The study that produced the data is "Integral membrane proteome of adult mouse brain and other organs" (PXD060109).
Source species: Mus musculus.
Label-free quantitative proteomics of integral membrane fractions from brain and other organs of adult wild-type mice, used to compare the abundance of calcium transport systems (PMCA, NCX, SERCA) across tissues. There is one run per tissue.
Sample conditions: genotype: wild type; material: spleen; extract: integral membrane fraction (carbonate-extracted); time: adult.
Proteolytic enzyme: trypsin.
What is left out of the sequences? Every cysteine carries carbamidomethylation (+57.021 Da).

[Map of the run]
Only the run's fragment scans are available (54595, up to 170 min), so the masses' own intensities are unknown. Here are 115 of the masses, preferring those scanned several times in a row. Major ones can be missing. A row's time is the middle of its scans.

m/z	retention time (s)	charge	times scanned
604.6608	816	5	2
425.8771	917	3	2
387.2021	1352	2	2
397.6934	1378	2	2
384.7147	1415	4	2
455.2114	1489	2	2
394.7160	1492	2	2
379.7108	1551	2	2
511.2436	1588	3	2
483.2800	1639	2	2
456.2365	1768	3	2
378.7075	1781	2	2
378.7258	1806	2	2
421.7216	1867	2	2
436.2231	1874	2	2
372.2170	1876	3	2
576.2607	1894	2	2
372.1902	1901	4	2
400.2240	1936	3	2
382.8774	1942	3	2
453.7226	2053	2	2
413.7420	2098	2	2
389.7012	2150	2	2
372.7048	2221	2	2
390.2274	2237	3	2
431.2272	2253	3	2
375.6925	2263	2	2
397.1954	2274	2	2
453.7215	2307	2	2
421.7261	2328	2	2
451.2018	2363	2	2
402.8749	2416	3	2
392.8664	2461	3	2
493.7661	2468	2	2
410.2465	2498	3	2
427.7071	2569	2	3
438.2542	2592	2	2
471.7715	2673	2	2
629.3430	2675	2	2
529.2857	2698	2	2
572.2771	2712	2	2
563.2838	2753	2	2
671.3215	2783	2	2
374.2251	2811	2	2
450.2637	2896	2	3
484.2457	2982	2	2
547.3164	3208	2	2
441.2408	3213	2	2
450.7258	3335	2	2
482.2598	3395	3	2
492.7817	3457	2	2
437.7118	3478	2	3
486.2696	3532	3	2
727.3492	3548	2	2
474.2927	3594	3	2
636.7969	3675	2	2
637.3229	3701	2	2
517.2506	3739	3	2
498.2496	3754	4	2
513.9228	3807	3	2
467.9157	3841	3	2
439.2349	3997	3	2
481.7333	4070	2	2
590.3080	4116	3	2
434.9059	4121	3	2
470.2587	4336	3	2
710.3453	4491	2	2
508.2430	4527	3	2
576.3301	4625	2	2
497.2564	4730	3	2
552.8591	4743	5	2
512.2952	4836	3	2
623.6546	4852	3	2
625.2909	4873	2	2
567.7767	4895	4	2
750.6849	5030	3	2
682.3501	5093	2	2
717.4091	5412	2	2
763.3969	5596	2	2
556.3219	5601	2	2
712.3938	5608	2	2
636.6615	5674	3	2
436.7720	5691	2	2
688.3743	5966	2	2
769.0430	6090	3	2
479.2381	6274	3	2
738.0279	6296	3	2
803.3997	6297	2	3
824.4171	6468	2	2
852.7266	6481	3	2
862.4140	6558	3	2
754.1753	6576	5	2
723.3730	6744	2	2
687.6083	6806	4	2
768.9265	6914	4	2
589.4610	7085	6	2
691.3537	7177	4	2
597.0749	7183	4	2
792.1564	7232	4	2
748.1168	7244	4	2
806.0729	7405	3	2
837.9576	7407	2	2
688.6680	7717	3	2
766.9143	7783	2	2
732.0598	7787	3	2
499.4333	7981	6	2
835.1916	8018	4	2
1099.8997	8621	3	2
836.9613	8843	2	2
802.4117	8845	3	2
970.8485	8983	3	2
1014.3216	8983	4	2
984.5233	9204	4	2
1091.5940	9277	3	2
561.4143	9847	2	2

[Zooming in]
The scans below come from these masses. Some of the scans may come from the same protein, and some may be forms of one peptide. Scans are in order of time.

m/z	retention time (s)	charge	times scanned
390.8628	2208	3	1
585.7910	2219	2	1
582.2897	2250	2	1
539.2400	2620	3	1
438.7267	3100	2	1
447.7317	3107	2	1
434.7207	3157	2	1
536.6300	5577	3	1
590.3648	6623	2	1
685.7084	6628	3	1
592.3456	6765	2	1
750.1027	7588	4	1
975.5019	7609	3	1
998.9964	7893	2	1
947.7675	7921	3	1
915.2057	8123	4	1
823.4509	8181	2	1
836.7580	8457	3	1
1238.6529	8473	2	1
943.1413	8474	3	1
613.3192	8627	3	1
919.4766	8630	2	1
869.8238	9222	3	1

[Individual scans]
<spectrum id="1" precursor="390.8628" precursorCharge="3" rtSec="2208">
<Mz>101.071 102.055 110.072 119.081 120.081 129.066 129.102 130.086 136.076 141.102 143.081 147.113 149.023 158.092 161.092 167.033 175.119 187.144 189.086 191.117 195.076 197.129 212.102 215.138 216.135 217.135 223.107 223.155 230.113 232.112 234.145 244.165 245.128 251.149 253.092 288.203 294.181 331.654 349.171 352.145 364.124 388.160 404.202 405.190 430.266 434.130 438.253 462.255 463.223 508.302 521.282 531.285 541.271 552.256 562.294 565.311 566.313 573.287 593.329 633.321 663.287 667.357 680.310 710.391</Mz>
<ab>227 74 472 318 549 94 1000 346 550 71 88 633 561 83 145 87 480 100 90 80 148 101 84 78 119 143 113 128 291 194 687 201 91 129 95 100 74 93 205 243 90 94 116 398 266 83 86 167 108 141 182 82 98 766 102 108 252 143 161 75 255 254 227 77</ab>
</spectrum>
Assigned peaks: 147.11: y1 | 234.15: y2 | 349.17: y3 | 462.26: y4 | 129.10: y1-H2O | 130.09: y1-NH3 | 216.14: y2-H2O | 573.29: y5-NH3 | 101.07: imm. Q | 110.07: imm. H
Peptide candidates:
- NTDHIQLDSK, very likely
Protein: Ras-related protein Rab-43 (Rab43, Q8CG50)

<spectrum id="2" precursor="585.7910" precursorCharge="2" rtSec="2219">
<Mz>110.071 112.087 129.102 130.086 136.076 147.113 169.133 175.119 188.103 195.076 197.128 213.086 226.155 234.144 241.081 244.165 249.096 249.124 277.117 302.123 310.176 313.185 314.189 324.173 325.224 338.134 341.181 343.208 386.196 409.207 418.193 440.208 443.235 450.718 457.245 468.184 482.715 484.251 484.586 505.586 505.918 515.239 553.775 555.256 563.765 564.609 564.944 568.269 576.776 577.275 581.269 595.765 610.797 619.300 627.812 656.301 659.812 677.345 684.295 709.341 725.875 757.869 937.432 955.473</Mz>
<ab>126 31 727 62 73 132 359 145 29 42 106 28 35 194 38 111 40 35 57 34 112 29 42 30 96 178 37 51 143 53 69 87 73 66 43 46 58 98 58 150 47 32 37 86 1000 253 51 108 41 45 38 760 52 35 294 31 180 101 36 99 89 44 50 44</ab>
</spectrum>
Assigned peaks: 147.11: y1 | 234.14: y2 | 955.47: y8 | 468.18: b4 | 581.27: b5 | 937.43: b8 | 129.10: y1-H2O | 130.09: y1-NH3 | 188.10: a2 | 576.78: precursor-H2O++ | 577.28: precursor-NH3++ | 110.07: imm. H
Peptide candidates:
- NTDHIQLDSK, very likely
Protein: Ras-related protein Rab-43 (Rab43, Q8CG50)

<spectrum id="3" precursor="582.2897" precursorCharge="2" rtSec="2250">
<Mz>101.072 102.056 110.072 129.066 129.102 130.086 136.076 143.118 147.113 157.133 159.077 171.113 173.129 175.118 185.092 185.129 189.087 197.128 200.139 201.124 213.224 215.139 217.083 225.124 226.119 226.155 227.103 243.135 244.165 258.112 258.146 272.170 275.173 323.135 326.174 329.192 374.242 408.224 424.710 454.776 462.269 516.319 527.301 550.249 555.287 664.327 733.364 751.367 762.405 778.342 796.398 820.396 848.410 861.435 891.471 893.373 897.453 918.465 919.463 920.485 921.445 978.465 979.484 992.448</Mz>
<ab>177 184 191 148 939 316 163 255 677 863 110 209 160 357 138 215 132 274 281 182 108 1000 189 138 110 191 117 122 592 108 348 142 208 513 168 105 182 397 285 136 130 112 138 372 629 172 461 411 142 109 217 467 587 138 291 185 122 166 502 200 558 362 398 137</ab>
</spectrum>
Assigned peaks: 147.11: y1 | 275.17: y2 | 516.32: y4 | 733.36: y6 | 820.40: y7 | 921.45: y8 | 243.14: b2 | 129.10: y1-H2O | 130.09: y1-NH3 | 258.15: y2-NH3 | 225.12: b2-H2O | 326.17: b3-H2O | 102.06: a1 | 215.14: a2 | 101.07: imm. Q
Peptide candidates:
- EITSGCQIQK, near certain
Protein: Cytokine receptor common subunit gamma (Il2rg, P34902)

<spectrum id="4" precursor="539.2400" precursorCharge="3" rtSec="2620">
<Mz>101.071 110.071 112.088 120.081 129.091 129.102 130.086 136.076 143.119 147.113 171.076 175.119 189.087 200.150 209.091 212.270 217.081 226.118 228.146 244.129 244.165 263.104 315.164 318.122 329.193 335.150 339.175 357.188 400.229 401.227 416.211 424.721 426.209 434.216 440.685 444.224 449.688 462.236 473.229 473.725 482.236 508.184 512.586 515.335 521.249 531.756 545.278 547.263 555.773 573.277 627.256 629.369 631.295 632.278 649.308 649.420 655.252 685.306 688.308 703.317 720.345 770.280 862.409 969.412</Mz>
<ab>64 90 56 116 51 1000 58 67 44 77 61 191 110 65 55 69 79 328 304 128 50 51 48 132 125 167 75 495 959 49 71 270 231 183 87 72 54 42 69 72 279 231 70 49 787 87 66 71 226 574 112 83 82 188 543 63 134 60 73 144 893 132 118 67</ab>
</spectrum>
Assigned peaks: none made
Peptide candidates: unidentified

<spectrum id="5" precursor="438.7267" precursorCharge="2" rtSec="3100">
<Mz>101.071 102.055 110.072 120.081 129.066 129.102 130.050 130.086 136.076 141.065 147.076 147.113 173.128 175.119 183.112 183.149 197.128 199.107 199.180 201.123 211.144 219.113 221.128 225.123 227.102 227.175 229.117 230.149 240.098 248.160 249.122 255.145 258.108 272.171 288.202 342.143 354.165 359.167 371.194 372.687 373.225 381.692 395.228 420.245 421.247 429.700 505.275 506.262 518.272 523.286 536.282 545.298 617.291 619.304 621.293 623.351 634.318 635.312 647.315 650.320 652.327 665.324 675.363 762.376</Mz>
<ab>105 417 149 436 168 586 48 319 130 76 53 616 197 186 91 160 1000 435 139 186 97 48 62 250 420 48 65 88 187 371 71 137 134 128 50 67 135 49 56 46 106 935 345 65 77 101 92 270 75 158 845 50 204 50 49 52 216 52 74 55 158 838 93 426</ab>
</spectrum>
Assigned peaks: 147.11: y1 | 248.16: y2 | 395.23: y3 | 523.29: y4 | 652.33: y5 | 225.12: b2 | 354.17: b3 | 129.10: y1-H2O | 130.09: y1-NH3 | 230.15: y2-H2O | 505.28: y4-H2O | 506.26: y4-NH3 | 634.32: y5-H2O | 197.13: a2 | 371.19: int LEQ | 101.07: imm. Q | 102.06: imm. E | 120.08: imm. F
Peptide candidates:
- E[Dehydrated]LEQFTK, toss-up
- ELE[Dehydrated]QFTK, long shot
Protein: NADH dehydrogenase [ubiquinone] 1 beta subcomplex subunit 10 (Ndufb10, Q9DCS9)

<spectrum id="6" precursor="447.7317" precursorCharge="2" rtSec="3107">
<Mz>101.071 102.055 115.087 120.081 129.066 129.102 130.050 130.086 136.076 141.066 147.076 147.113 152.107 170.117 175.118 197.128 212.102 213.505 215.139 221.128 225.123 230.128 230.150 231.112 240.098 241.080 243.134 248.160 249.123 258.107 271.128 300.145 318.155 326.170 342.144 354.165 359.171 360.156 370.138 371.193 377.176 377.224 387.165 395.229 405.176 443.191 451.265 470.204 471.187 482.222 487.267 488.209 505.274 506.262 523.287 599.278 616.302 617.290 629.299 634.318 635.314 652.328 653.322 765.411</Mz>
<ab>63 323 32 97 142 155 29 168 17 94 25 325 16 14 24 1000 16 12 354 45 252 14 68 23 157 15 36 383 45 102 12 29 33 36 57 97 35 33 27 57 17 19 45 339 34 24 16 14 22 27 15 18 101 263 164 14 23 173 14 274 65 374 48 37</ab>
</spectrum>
Assigned peaks: 147.11: y1 | 248.16: y2 | 395.23: y3 | 523.29: y4 | 652.33: y5 | 765.41: y6 | 243.13: b2 | 129.10: y1-H2O | 130.09: y1-NH3 | 230.15: y2-H2O | 505.27: y4-H2O | 506.26: y4-NH3 | 634.32: y5-H2O | 318.16: y5-NH3++ | 225.12: b2-H2O | 354.17: b3-H2O | 482.22: b4-H2O | 629.30: b5-H2O | 102.06: a1 | 215.14: a2 | 221.13: int FT-CO | 231.11: int FT-H2O | 240.10: int EQ-H2O | 249.12: int FT | 258.11: int EQ | 371.19: int LEQ | 387.17: int EQF-H2O | 405.18: int EQF | 101.07: imm. Q | 120.08: imm. F
Peptide candidates:
- ELEQFTK, near certain
Protein: NADH dehydrogenase [ubiquinone] 1 beta subcomplex subunit 10 (Ndufb10, Q9DCS9)

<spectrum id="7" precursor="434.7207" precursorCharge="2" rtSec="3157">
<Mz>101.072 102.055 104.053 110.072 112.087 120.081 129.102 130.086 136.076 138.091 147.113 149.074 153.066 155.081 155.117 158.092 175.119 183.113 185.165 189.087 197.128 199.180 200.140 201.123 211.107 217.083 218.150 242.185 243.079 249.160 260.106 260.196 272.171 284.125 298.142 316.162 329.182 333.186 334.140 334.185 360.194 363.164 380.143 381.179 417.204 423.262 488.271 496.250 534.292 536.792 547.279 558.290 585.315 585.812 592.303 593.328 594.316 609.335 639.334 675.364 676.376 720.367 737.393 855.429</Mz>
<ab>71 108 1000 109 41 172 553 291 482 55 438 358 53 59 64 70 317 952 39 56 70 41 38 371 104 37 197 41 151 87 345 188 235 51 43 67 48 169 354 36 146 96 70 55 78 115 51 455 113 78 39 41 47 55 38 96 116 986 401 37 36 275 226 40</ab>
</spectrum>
Assigned peaks: 175.12: y1 | 333.19: y3 | 496.25: y4 | 609.34: y5 | 737.39: y6 | 260.11: b2 | 158.09: y1-NH3 | 316.16: y3-NH3 | 592.30: y5-NH3 | 720.37: y6-NH3 | 360.19: y6-H2O++ | 243.08: b2-NH3 | 101.07: imm. Q | 104.05: imm. M | 112.09: imm. R-NH3 | 136.08: imm. Y
Peptide candidates:
- MQLYASR, very likely
Protein: Taste receptor type 2 member 106 (Tas2r106, Q7M724)

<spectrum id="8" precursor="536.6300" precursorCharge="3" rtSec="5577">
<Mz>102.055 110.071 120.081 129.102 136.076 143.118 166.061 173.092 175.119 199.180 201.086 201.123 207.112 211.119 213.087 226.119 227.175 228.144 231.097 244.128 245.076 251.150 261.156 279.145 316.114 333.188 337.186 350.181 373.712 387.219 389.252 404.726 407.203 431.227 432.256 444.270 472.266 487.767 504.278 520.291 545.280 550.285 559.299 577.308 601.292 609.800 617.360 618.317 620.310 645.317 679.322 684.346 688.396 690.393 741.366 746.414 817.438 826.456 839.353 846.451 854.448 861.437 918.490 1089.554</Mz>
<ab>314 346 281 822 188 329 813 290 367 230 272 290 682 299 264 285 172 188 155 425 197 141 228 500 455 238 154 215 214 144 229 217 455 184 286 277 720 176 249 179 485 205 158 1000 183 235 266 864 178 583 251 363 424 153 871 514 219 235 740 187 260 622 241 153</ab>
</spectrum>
Assigned peaks: 261.16: y2 | 389.25: y3 | 504.28: y4 | 617.36: y5 | 688.40: y6 | 817.44: y7 | 918.49: y8 | 166.06: b1 | 279.15: b2 | 350.18: b3 | 407.20: b4 | 520.29: b5 | 577.31: b6 | 690.39: b7 | 129.10: y1-H2O | 244.13: y2-NH3 | 559.30: b6-H2O | 387.22: b8-H2O++ | 251.15: a2 | 102.06: imm. E | 110.07: imm. H
Peptide candidates:
- [Formyl]-HLAGLGLTEAIDKNK, very likely
Protein: Serpin H1 (Serpinh1, P19324)

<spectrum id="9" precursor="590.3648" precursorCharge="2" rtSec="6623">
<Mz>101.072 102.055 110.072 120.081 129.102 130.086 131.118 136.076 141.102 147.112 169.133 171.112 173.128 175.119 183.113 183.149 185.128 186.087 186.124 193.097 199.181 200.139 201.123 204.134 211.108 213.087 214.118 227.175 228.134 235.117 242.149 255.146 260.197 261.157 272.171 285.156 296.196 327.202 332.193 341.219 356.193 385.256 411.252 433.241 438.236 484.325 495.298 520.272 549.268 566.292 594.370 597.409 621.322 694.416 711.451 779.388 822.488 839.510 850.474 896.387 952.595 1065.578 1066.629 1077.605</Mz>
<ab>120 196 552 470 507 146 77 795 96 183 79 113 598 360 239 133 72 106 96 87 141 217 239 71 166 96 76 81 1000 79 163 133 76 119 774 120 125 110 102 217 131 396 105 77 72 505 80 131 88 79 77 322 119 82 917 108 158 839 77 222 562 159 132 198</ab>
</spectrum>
Assigned peaks: 175.12: y1 | 272.17: y2 | 385.26: y3 | 484.33: y4 | 597.41: y5 | 711.45: y6 | 839.51: y7 | 952.60: y8 | 1066.63: y9 | 228.13: b2 | 341.22: b3 | 255.15: y2-NH3 | 822.49: y7-NH3 | 211.11: b2-NH3 | 566.29: b5-NH3 | 200.14: a2 | 242.15: int LQ | 327.20: int NLV | 356.19: int NLQ | 101.07: imm. Q
Peptide candidates:
- LNLQNLVIPR, near certain
Protein: Cytokine receptor common subunit gamma (Il2rg, P34902)

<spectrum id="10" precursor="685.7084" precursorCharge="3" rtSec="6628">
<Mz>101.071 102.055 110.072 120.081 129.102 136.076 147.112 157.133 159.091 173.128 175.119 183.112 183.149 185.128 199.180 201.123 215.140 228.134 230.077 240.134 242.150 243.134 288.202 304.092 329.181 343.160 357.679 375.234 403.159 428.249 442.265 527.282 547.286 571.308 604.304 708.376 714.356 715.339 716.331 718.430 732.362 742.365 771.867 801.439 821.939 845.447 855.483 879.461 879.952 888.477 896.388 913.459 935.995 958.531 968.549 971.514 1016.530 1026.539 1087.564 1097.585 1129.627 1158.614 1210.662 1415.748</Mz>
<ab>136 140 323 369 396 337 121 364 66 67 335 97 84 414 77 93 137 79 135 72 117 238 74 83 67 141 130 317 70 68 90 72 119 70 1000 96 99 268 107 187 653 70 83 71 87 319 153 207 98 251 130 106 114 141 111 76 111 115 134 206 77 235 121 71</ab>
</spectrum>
Assigned peaks: 175.12: y1 | 288.20: y2 | 375.23: y3 | 547.29: y5 | 604.30: y6 | 732.36: y7 | 845.45: y8 | 958.53: y9 | 1087.56: y10 | 1158.61: y11 | 1415.75: y13 | 708.38: y13++ | 821.94: y15++ | 879.46: y16++ | 936.00: y17++ | 971.51: y18++ | 185.13: b2 | 527.28: b5 | 968.55: b9 | 1097.59: b10 | 1210.66: b11 | 714.36: y7-H2O | 715.34: y7-NH3 | 357.68: y7-H2O++ | 157.13: a2 | 173.13: int SL-CO | 183.11: int SL-H2O | 201.12: int SL | 215.14: int LE-CO | 228.13: int NL | 230.08: int DN | 242.15: int LQ | 243.13: int LE | 329.18: int EKA | 343.16: int IDN | 442.27: int LEKA | 101.07: imm. Q | 102.06: imm. E
Peptide candidates:
- LAIDNLEKAELLQGGDSLR, near certain
Protein: Vesicle transport protein SEC20 (Bnip1, Q6QD59)

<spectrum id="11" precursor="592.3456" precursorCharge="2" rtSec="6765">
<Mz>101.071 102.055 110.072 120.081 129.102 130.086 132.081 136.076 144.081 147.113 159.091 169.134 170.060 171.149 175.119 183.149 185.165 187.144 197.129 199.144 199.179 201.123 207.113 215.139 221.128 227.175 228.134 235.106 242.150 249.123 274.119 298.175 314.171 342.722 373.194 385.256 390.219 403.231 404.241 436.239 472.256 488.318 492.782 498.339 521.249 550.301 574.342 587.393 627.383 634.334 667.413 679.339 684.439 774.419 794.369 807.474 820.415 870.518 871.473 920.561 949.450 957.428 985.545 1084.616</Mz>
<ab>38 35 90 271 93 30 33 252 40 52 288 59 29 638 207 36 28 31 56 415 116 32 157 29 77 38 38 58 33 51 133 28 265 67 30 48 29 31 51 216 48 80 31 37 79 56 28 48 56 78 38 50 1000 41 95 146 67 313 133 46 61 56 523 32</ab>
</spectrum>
Assigned peaks: 175.12: y1 | 488.32: y4 | 684.44: y6 | 342.72: y6++ | 870.52: y7 | 985.55: y8 | 1084.62: y9 | 199.14: b2 | 314.17: b3 | 667.41: y6-NH3 | 171.15: a2 | 169.13: int PV-CO | 187.14: int TL-CO | 197.13: int PV | 201.12: int VT | 215.14: int TL | 298.18: int PVT | 159.09: imm. W
Peptide candidates:
- VVDWPVTLVR, near certain
Protein: NADH dehydrogenase [ubiquinone] 1 beta subcomplex subunit 10 (Ndufb10, Q9DCS9)

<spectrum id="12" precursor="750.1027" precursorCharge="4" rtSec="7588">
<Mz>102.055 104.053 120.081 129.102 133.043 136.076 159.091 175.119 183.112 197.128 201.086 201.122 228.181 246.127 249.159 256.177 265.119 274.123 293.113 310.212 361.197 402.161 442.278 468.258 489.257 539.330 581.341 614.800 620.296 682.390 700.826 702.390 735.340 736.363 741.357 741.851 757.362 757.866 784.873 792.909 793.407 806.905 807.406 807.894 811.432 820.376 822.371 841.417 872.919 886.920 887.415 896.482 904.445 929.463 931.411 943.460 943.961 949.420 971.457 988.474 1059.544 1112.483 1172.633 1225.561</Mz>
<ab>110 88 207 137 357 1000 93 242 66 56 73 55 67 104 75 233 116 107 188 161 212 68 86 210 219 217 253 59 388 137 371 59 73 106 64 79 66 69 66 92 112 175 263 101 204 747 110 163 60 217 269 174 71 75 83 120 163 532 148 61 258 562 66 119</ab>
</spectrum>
Assigned peaks: 175.12: y1 | 361.20: y2 | 489.26: y3 | 620.30: y4 | 820.38: y6 | 949.42: y7 | 1112.48: y8 | 1225.56: y9 | 256.18: b2 | 468.26: b4 | 581.34: b5 | 682.39: b6 | 811.43: b7 | 971.46: b8 | 614.80: b10++ | 700.83: b12++ | 806.91: b14++ | 886.92: b15++ | 943.46: b16++ | 931.41: y7-H2O | 120.08: b2-NH3++ | 741.36: b13-H2O++ | 741.85: b13-NH3++ | 228.18: a2 | 197.13: int VP | 201.09: int EA | 246.13: int LC-CO | 265.12: int YE-CO | 274.12: int LC | 293.11: int YE | 102.06: imm. E | 104.05: imm. M | 133.04: imm. C(cam) | 136.08: imm. Y | 159.09: imm. W | 807.41: b14++ iso1 | 887.42: b15++ iso1 | 943.96: b16++ iso1
Peptide candidates:
- RVPDITECKEGDVLCIYEAEMQWR, near certain
Protein: NADH dehydrogenase [ubiquinone] 1 beta subcomplex subunit 10 (Ndufb10, Q9DCS9)

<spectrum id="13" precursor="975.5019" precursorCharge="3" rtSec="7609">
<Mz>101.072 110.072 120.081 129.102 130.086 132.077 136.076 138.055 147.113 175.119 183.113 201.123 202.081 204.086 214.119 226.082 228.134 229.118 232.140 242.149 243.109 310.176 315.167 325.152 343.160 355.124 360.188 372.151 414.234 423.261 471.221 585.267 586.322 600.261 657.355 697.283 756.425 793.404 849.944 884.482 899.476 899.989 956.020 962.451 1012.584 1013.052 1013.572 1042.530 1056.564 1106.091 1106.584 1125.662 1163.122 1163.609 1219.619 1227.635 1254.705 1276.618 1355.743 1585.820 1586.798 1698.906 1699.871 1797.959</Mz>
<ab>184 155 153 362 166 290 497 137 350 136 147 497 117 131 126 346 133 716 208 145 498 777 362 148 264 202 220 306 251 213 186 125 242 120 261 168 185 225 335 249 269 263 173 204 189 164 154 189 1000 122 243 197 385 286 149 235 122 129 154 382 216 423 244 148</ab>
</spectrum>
Assigned peaks: 147.11: y1 | 310.18: y2 | 423.26: y3 | 586.32: y4 | 657.36: y5 | 756.43: y6 | 884.48: y7 | 1012.58: y8 | 1125.66: y9 | 1254.71: y10 | 1355.74: y11 | 1585.82: y13 | 793.40: y13++ | 1698.91: y14 | 849.94: y14++ | 1797.96: y15 | 899.48: y15++ | 956.02: y16++ | 1013.05: y17++ | 1056.56: y18++ | 1106.09: y19++ | 1163.12: y20++ | 1227.64: y21++ | 229.12: b2 | 343.16: b3 | 471.22: b4 | 600.26: b5 | 129.10: y1-H2O | 130.09: y1-NH3 | 325.15: b3-H2O | 697.28: b6-NH3 | 201.12: a2 | 315.17: a3 | 202.08: int SN | 214.12: int NV | 228.13: int NL | 243.11: int NQ | 372.15: int ENQ | 414.23: int VSNL | 101.07: imm. Q | 136.08: imm. Y | 1106.58: y19++ iso1
Peptide candidates:
- VENQENVSNLVIDDTELKQVAYIYK, near certain
Protein: Adenylyl cyclase-associated protein 1 (Cap1, P40124)

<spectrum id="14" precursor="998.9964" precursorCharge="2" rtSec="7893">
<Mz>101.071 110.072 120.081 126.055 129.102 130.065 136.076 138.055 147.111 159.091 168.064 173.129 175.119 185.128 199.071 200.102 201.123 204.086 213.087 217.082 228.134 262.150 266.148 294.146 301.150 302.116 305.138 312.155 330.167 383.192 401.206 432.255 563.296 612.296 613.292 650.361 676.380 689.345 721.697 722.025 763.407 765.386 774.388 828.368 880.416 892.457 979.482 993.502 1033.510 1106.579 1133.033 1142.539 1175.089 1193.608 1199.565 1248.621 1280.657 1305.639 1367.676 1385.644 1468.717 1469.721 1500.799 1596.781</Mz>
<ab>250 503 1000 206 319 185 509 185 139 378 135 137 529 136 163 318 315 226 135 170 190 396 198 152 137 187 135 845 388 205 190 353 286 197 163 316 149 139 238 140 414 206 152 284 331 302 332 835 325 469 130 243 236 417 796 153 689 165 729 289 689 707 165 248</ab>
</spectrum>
Assigned peaks: 175.12: y1 | 262.15: y2 | 432.26: y4 | 563.30: y5 | 676.38: y6 | 763.41: y7 | 892.46: y8 | 993.50: y9 | 1106.58: y10 | 1193.61: y11 | 1280.66: y12 | 1367.68: y13 | 1468.72: y14 | 1596.78: y15 | 217.08: b2 | 330.17: b3 | 401.21: b4 | 199.07: b2-H2O | 312.16: b3-H2O | 383.19: b4-H2O | 612.30: b6-H2O | 613.29: b6-NH3 | 173.13: int SL-CO | 185.13: int LA | 200.10: int AQ | 201.12: int SL | 301.15: int AQT | 101.07: imm. Q | 1469.72: y14 iso1
Peptide candidates:
- ESLAQTSSSITESLMGISR, near certain
Protein: Vesicle transport protein SEC20 (Bnip1, Q6QD59)

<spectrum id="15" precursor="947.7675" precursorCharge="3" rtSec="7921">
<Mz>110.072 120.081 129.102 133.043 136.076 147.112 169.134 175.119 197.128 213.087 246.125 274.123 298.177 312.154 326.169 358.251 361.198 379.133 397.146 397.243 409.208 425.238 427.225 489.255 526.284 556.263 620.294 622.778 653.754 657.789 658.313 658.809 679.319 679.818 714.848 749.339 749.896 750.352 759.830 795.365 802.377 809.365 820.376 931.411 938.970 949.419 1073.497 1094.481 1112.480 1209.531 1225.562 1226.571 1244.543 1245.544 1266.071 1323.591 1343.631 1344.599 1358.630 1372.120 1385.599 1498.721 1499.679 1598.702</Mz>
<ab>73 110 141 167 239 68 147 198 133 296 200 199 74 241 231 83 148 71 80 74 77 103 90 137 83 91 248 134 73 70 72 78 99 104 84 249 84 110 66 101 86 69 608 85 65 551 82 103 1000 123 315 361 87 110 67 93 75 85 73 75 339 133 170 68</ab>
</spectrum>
Compared with scan 12, the neutral mass is about 156.10 Da lighter. Recurring here: that scan's y1, y2, y3, y4, y6, y7, y8 and y9. Shifted by that mass, divided by the ion's charge: that scan's b4 to 312.15 (b3 here), b5 to 425.24 (b4 here), b6 to 526.28 (b5 here), b12++ to 622.78 (b11++ here).
Assigned peaks: 175.12: y1 | 361.20: y2 | 489.26: y3 | 620.29: y4 | 749.34: y5 | 820.38: y6 | 949.42: y7 | 1112.48: y8 | 1225.56: y9 | 1385.60: y10 | 197.13: b2 | 312.15: b3 | 425.24: b4 | 526.28: b5 | 1244.54: b11 | 622.78: b11++ | 931.41: y7-H2O | 1094.48: y8-H2O | 556.26: b10-H2O++ | 1598.70: b14-H2O | 169.13: a2 | 397.24: a4 | 213.09: int PD | 246.13: int LC-CO | 274.12: int LC | 326.17: int PDI | 133.04: imm. C(cam) | 136.08: imm. Y | 1226.57: y9 iso1 | 1245.54: b11 iso1
Peptide candidates:
- VPDITECKEGDVLCIYEAEMQWR, near certain
Protein: NADH dehydrogenase [ubiquinone] 1 beta subcomplex subunit 10 (Ndufb10, Q9DCS9)

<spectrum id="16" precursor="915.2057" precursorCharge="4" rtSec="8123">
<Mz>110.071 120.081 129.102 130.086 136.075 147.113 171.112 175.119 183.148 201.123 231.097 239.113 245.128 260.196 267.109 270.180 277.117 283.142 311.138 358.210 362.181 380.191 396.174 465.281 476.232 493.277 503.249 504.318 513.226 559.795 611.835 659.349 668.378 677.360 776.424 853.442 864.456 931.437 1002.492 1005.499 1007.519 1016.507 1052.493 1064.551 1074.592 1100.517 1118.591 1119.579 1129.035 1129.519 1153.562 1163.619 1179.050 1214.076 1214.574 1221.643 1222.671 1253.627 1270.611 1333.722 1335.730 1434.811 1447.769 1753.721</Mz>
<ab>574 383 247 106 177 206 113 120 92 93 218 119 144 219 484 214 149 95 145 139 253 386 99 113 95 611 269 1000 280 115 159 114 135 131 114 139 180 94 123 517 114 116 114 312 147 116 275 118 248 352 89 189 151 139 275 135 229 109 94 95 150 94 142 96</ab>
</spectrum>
Assigned peaks: 147.11: y1 | 260.20: y2 | 504.32: y4 | 853.44: y7 | 1016.51: y8 | 1153.56: y9 | 1100.52: y18++ | 1129.04: y19++ | 1214.08: y21++ | 1270.61: y22++ | 267.11: b2 | 380.19: b3 | 493.28: b4 | 677.36: b6 | 776.42: b7 | 1005.50: b9 | 503.25: b9++ | 1118.59: b10 | 559.80: b10++ | 129.10: y1-H2O | 130.09: y1-NH3 | 362.18: b3-H2O | 659.35: b6-H2O | 239.11: a2 | 465.28: a4 | 171.11: int AV | 245.13: int PF | 283.14: int FY-CO | 311.14: int FY | 358.21: int PFL | 110.07: imm. H | 120.08: imm. F | 136.08: imm. Y | 1214.57: y21++ iso1
Peptide candidates:
- HELLPSVNDIIAVGPTHFYATNDHYFSDPFLK, near certain
Protein: Serum paraoxonase/arylesterase 2 (Pon2, Q62086)

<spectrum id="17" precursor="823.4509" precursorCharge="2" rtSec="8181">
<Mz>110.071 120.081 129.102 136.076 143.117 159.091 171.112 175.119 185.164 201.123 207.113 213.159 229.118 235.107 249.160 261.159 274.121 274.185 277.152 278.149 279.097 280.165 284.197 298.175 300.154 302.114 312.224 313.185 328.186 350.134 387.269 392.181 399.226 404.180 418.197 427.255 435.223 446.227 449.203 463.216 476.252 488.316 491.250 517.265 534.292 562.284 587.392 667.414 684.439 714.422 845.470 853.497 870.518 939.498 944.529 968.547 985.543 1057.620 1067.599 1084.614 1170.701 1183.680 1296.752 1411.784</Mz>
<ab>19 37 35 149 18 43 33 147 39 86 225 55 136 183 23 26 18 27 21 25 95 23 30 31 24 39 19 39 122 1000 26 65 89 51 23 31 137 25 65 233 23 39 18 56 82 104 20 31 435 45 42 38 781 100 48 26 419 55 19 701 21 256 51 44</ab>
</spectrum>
Relative to scan 11, this peptide measures about 462.21 Da heavier. The peaks in common include scan 11's y1, y4, y6, y7, y8 and y9.
Assigned peaks: 175.12: y1 | 274.19: y2 | 387.27: y3 | 488.32: y4 | 587.39: y5 | 684.44: y6 | 870.52: y7 | 985.54: y8 | 1084.61: y9 | 1183.68: y10 | 1296.75: y11 | 1411.78: y12 | 235.11: b2 | 350.13: b3 | 463.22: b4 | 562.28: b5 | 667.41: y6-NH3 | 853.50: y7-NH3 | 534.29: y9-NH3++ | 207.11: a2 | 435.22: a4 | 185.16: int LV-CO | 201.12: int VT | 213.16: int LV | 229.12: int DL | 279.10: int YD | 280.17: int PVT-H2O | 298.18: int PVT | 302.11: int DW | 328.19: int DLV | 392.18: int YDL | 427.26: int DLVV | 491.25: int YDLV | 136.08: imm. Y | 159.09: imm. W
Peptide candidates:
- AYDLVVDWPVTLVR, near certain
Protein: NADH dehydrogenase [ubiquinone] 1 beta subcomplex subunit 10 (Ndufb10, Q9DCS9)

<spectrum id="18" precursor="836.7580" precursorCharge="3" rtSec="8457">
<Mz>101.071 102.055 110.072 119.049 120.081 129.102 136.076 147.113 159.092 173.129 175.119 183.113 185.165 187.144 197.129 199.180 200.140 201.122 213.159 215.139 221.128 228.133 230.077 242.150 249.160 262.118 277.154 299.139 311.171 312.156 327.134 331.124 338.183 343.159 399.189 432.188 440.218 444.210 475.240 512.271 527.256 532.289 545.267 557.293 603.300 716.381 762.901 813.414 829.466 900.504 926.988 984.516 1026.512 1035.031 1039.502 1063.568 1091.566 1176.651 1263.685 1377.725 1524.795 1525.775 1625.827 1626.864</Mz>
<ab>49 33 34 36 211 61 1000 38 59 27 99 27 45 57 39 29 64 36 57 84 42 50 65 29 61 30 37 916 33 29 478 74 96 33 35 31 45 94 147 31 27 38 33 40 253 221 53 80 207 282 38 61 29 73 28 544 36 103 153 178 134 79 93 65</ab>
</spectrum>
Assigned peaks: 175.12: y1 | 338.18: y2 | 475.24: y3 | 603.30: y4 | 716.38: y5 | 829.47: y6 | 900.50: y7 | 1063.57: y8 | 532.29: y8++ | 1176.65: y9 | 1263.69: y10 | 1377.73: y11 | 1524.80: y12 | 762.90: y12++ | 926.99: y15++ | 1035.03: y17++ | 1091.57: y18++ | 327.13: b2 | 440.22: b3 | 1026.51: y17-NH3++ | 299.14: a2 | 173.13: int SI-CO | 183.11: int SI-H2O | 187.14: int LT-CO | 197.13: int LT-H2O | 200.14: int NL-CO | 201.12: int SI | 215.14: int LT | 228.13: int NL | 230.08: int DN | 242.15: int IQ | 249.16: int YL-CO | 262.12: int FN | 277.15: int YL | 331.12: int TDN | 343.16: int DNL | 444.21: int LTDN | 101.07: imm. Q | 110.07: imm. H | 120.08: imm. F | 136.08: imm. Y
Peptide candidates:
- YYLTDNLTFNSIYALIQHYR, near certain
Protein: 1-phosphatidylinositol 4,5-bisphosphate phosphodiesterase gamma-2 (Plcg2, Q8CIH5)

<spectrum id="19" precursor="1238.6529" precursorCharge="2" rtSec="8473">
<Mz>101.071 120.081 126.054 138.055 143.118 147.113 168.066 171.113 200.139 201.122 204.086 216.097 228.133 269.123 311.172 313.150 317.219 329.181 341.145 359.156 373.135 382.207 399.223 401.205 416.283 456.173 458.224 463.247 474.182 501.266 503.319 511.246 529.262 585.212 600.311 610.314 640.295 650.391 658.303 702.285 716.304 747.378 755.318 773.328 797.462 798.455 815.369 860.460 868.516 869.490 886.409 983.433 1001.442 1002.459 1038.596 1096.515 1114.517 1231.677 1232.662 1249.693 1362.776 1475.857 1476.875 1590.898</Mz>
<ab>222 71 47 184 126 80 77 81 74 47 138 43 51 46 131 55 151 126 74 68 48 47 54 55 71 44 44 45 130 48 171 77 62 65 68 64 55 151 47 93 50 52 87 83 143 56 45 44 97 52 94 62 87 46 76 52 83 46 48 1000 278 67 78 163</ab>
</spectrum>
Assigned peaks: 147.11: y1 | 317.22: y3 | 416.28: y4 | 503.32: y5 | 650.39: y6 | 797.46: y7 | 1038.60: y10 | 1249.69: y12 | 1362.78: y13 | 1475.86: y14 | 1590.90: y15 | 171.11: b2 | 401.21: b4 | 458.22: b5 | 529.26: b6 | 658.30: b7 | 773.33: b8 | 886.41: b9 | 1001.44: b10 | 1114.52: b11 | 1231.68: y12-H2O | 1232.66: y12-NH3 | 511.25: b6-H2O | 640.30: b7-H2O | 755.32: b8-H2O | 983.43: b10-H2O | 1096.52: b11-H2O | 143.12: a2 | 501.27: a6 | 269.12: int PNG | 359.16: int ETGA | 373.14: int GAED | 382.21: int LPNG | 600.31: int PNGLAF | 120.08: imm. F
Peptide candidates:
- GIETGAEDIDILPNGLAFFSVGLK, near certain
Protein: Serum paraoxonase/arylesterase 2 (Pon2, Q62086)

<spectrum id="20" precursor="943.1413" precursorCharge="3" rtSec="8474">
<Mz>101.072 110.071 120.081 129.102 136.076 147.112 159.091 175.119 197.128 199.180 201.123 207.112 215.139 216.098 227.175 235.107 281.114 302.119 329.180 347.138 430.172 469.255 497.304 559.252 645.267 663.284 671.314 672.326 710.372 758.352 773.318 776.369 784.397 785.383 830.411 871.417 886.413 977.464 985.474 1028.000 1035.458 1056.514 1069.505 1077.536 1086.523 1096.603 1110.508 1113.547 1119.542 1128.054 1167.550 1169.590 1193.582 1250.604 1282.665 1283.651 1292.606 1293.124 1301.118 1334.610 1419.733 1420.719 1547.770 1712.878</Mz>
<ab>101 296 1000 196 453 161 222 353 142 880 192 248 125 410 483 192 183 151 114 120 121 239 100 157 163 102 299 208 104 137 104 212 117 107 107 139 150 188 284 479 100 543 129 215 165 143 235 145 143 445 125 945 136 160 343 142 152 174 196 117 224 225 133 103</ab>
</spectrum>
Assigned peaks: 175.12: y1 | 469.26: y3 | 671.31: y5 | 784.40: y6 | 985.47: y8 | 1056.51: y9 | 1169.59: y10 | 1282.67: y11 | 1419.73: y12 | 710.37: y12++ | 977.46: y16++ | 1028.00: y17++ | 1077.54: y18++ | 1128.05: y19++ | 1193.58: y20++ | 1250.60: y21++ | 1301.12: y22++ | 227.18: b2 | 1119.54: y19-NH3++ | 1292.61: y22-NH3++ | 199.18: a2 | 197.13: int LT-H2O | 201.12: int TV | 215.14: int LT | 216.10: int TN | 329.18: int LTN | 347.14: int TNM | 101.07: imm. Q | 110.07: imm. H | 120.08: imm. F | 136.08: imm. Y
Peptide candidates:
- LLTNMTVTNEYQHILANSISDFFR, near certain
Protein: Armadillo repeat-containing X-linked protein 3 (Armcx3, Q8BHS6)

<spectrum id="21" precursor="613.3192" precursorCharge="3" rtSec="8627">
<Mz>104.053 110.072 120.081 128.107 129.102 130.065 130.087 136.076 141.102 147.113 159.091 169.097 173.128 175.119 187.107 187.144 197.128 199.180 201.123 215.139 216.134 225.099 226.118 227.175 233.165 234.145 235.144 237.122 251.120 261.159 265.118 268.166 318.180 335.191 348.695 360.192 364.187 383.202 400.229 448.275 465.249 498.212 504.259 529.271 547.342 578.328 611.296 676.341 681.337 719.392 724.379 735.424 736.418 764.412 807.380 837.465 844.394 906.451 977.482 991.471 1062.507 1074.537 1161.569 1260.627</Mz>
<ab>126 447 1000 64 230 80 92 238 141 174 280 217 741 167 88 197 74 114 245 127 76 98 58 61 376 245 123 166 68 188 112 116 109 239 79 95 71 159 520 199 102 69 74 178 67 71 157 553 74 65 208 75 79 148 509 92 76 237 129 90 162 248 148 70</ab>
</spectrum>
Assigned peaks: 175.12: y1 | 400.23: y3 | 529.27: y4 | 676.34: y5 | 807.38: y6 | 906.45: y7 | 977.48: y8 | 1074.54: y9 | 1260.63: y10 | 261.16: b2 | 465.25: b4 | 578.33: b5 | 764.41: b6 | 383.20: y3-NH3 | 233.17: a2 | 736.42: a6 | 141.10: int PA-CO | 169.10: int PA | 226.12: int PQ | 268.17: int PAV | 318.18: int LFG | 504.26: int FGIW | 104.05: imm. M | 120.08: imm. F | 159.09: imm. W
Peptide candidates:
- FLFGIWPAVMFEPQR, near certain
Protein: Alkaline ceramidase 3 (Acer3, Q9D099)

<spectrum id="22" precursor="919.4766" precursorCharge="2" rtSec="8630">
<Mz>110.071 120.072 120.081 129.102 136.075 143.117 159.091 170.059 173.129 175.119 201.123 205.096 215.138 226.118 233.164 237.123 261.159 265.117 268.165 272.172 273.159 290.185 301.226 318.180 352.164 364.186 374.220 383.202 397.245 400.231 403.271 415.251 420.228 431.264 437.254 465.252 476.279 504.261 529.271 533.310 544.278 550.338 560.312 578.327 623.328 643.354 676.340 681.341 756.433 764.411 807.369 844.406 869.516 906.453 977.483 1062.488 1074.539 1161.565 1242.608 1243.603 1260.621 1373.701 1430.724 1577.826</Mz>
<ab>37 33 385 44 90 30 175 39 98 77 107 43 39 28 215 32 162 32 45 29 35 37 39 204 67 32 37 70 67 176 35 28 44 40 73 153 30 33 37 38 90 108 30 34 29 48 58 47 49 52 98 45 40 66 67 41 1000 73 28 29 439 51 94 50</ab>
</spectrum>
Same neutral mass as scan 21, at another charge and at about the same time. The peaks in common include that scan's y1, y3, y4, y5, y7, y8, y9 and y10.
Assigned peaks: 175.12: y1 | 400.23: y3 | 529.27: y4 | 676.34: y5 | 906.45: y7 | 977.48: y8 | 1074.54: y9 | 1260.62: y10 | 1373.70: y11 | 1430.72: y12 | 261.16: b2 | 465.25: b4 | 578.33: b5 | 764.41: b6 | 383.20: y3-NH3 | 1242.61: y10-H2O | 1243.60: y10-NH3 | 233.16: a2 | 437.25: a4 | 550.34: a5 | 205.10: int FG | 226.12: int PQ | 268.17: int PAV | 318.18: int LFG | 431.26: int LFGI | 504.26: int FGIW | 120.08: imm. F | 159.09: imm. W
Peptide candidates:
- FLFGIWPAVMFEPQR, near certain
Protein: Alkaline ceramidase 3 (Acer3, Q9D099)

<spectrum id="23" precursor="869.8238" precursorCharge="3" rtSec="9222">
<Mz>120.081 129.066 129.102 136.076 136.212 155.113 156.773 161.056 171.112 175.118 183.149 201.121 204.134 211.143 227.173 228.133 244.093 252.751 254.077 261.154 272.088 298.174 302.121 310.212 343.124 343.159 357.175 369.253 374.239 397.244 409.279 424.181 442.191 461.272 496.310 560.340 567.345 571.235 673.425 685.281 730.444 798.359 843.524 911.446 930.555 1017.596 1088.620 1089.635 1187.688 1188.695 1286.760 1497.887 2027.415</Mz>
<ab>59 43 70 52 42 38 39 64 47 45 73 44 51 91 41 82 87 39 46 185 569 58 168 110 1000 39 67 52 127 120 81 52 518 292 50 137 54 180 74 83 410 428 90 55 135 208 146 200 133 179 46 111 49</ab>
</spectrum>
Assigned peaks: 204.13: y2 | 261.15: y3 | 374.24: y4 | 461.27: y5 | 560.34: y6 | 673.43: y7 | 730.44: y8 | 843.52: y9 | 930.56: y10 | 1017.60: y11 | 1088.62: y12 | 1187.69: y13 | 1286.76: y14 | 272.09: b2 | 343.12: b3 | 442.19: b4 | 571.24: b5 | 685.28: b6 | 798.36: b7 | 911.45: b8 | 129.10: y1-H2O | 254.08: b2-H2O | 424.18: b4-H2O | 244.09: a2 | 171.11: int AV | 183.15: int PL-CO | 201.12: int LS | 211.14: int PL | 227.17: int IL | 228.13: int NI | 298.17: int LSP | 310.21: int PLV | 343.16: int VEN | 357.18: int ENI | 397.24: int SPLV | 409.28: int PLVV | 567.35: int PLVVAS | 1188.70: y13 iso1
Peptide candidates:
- [Formyl]-DQAVENILLSPLVVASSLGLVSLGGK, very likely
Protein: Serpin H1 (Serpinh1, P19324)

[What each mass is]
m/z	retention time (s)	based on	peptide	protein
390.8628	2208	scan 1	NTDHIQLDSK	Rab43
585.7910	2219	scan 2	NTDHIQLDSK	Rab43
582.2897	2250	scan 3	EITSGCQIQK	Il2rg
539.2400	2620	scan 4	unlabelled	-
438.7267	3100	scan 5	E[Dehydrated]LEQFTK (site uncertain)	Ndufb10
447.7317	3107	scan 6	ELEQFTK	Ndufb10
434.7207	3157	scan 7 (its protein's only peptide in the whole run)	MQLYASR	Tas2r106 (rests on one peptide)
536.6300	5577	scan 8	[Formyl]-HLAGLGLTEAIDKNK	Serpinh1
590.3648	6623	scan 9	LNLQNLVIPR	Il2rg
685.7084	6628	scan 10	LAIDNLEKAELLQGGDSLR	Bnip1
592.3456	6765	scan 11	VVDWPVTLVR	Ndufb10
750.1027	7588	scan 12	RVPDITECKEGDVLCIYEAEMQWR	Ndufb10
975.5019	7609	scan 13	VENQENVSNLVIDDTELKQVAYIYK	Cap1
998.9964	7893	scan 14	ESLAQTSSSITESLMGISR	Bnip1
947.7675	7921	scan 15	VPDITECKEGDVLCIYEAEMQWR	Ndufb10
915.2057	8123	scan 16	HELLPSVNDIIAVGPTHFYATNDHYFSDPFLK	Pon2
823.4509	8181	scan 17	AYDLVVDWPVTLVR	Ndufb10
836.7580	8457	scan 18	YYLTDNLTFNSIYALIQHYR	Plcg2
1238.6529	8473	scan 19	GIETGAEDIDILPNGLAFFSVGLK	Pon2
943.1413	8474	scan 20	LLTNMTVTNEYQHILANSISDFFR	Armcx3
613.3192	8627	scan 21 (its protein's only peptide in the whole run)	FLFGIWPAVMFEPQR	Acer3 (rests on one peptide)
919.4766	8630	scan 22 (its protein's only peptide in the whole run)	FLFGIWPAVMFEPQR	Acer3 (rests on one peptide)
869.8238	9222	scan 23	[Formyl]-DQAVENILLSPLVVASSLGLVSLGGK	Serpinh1

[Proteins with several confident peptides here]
- Scans 3 and 9: 2 peptides of Cytokine receptor common subunit gamma (Il2rg, P34902). These scans cover residues 110-119 and 146-155 of its 369 residues.
- Scans 5, 6, 11, 12, 15 and 17: 5 peptides of NADH dehydrogenase [ubiquinone] 1 beta subcomplex subunit 10 (Ndufb10, Q9DCS9). These scans cover residues 36-49, 70-93 and 128-134 of its 176 residues.
- Scans 8 and 23: 2 peptides of Serpin H1 (Serpinh1, P19324). These scans cover residues 60-85 and 319-333 of its 417 residues.
- Scans 10 and 14: 2 peptides of Vesicle transport protein SEC20 (Bnip1, Q6QD59). These scans cover residues 104-122 and 129-147 of its 228 residues.
- Scans 16 and 19: 2 peptides of Serum paraoxonase/arylesterase 2 (Pon2, Q62086). These scans cover residues 47-70 and 160-191 of its 354 residues.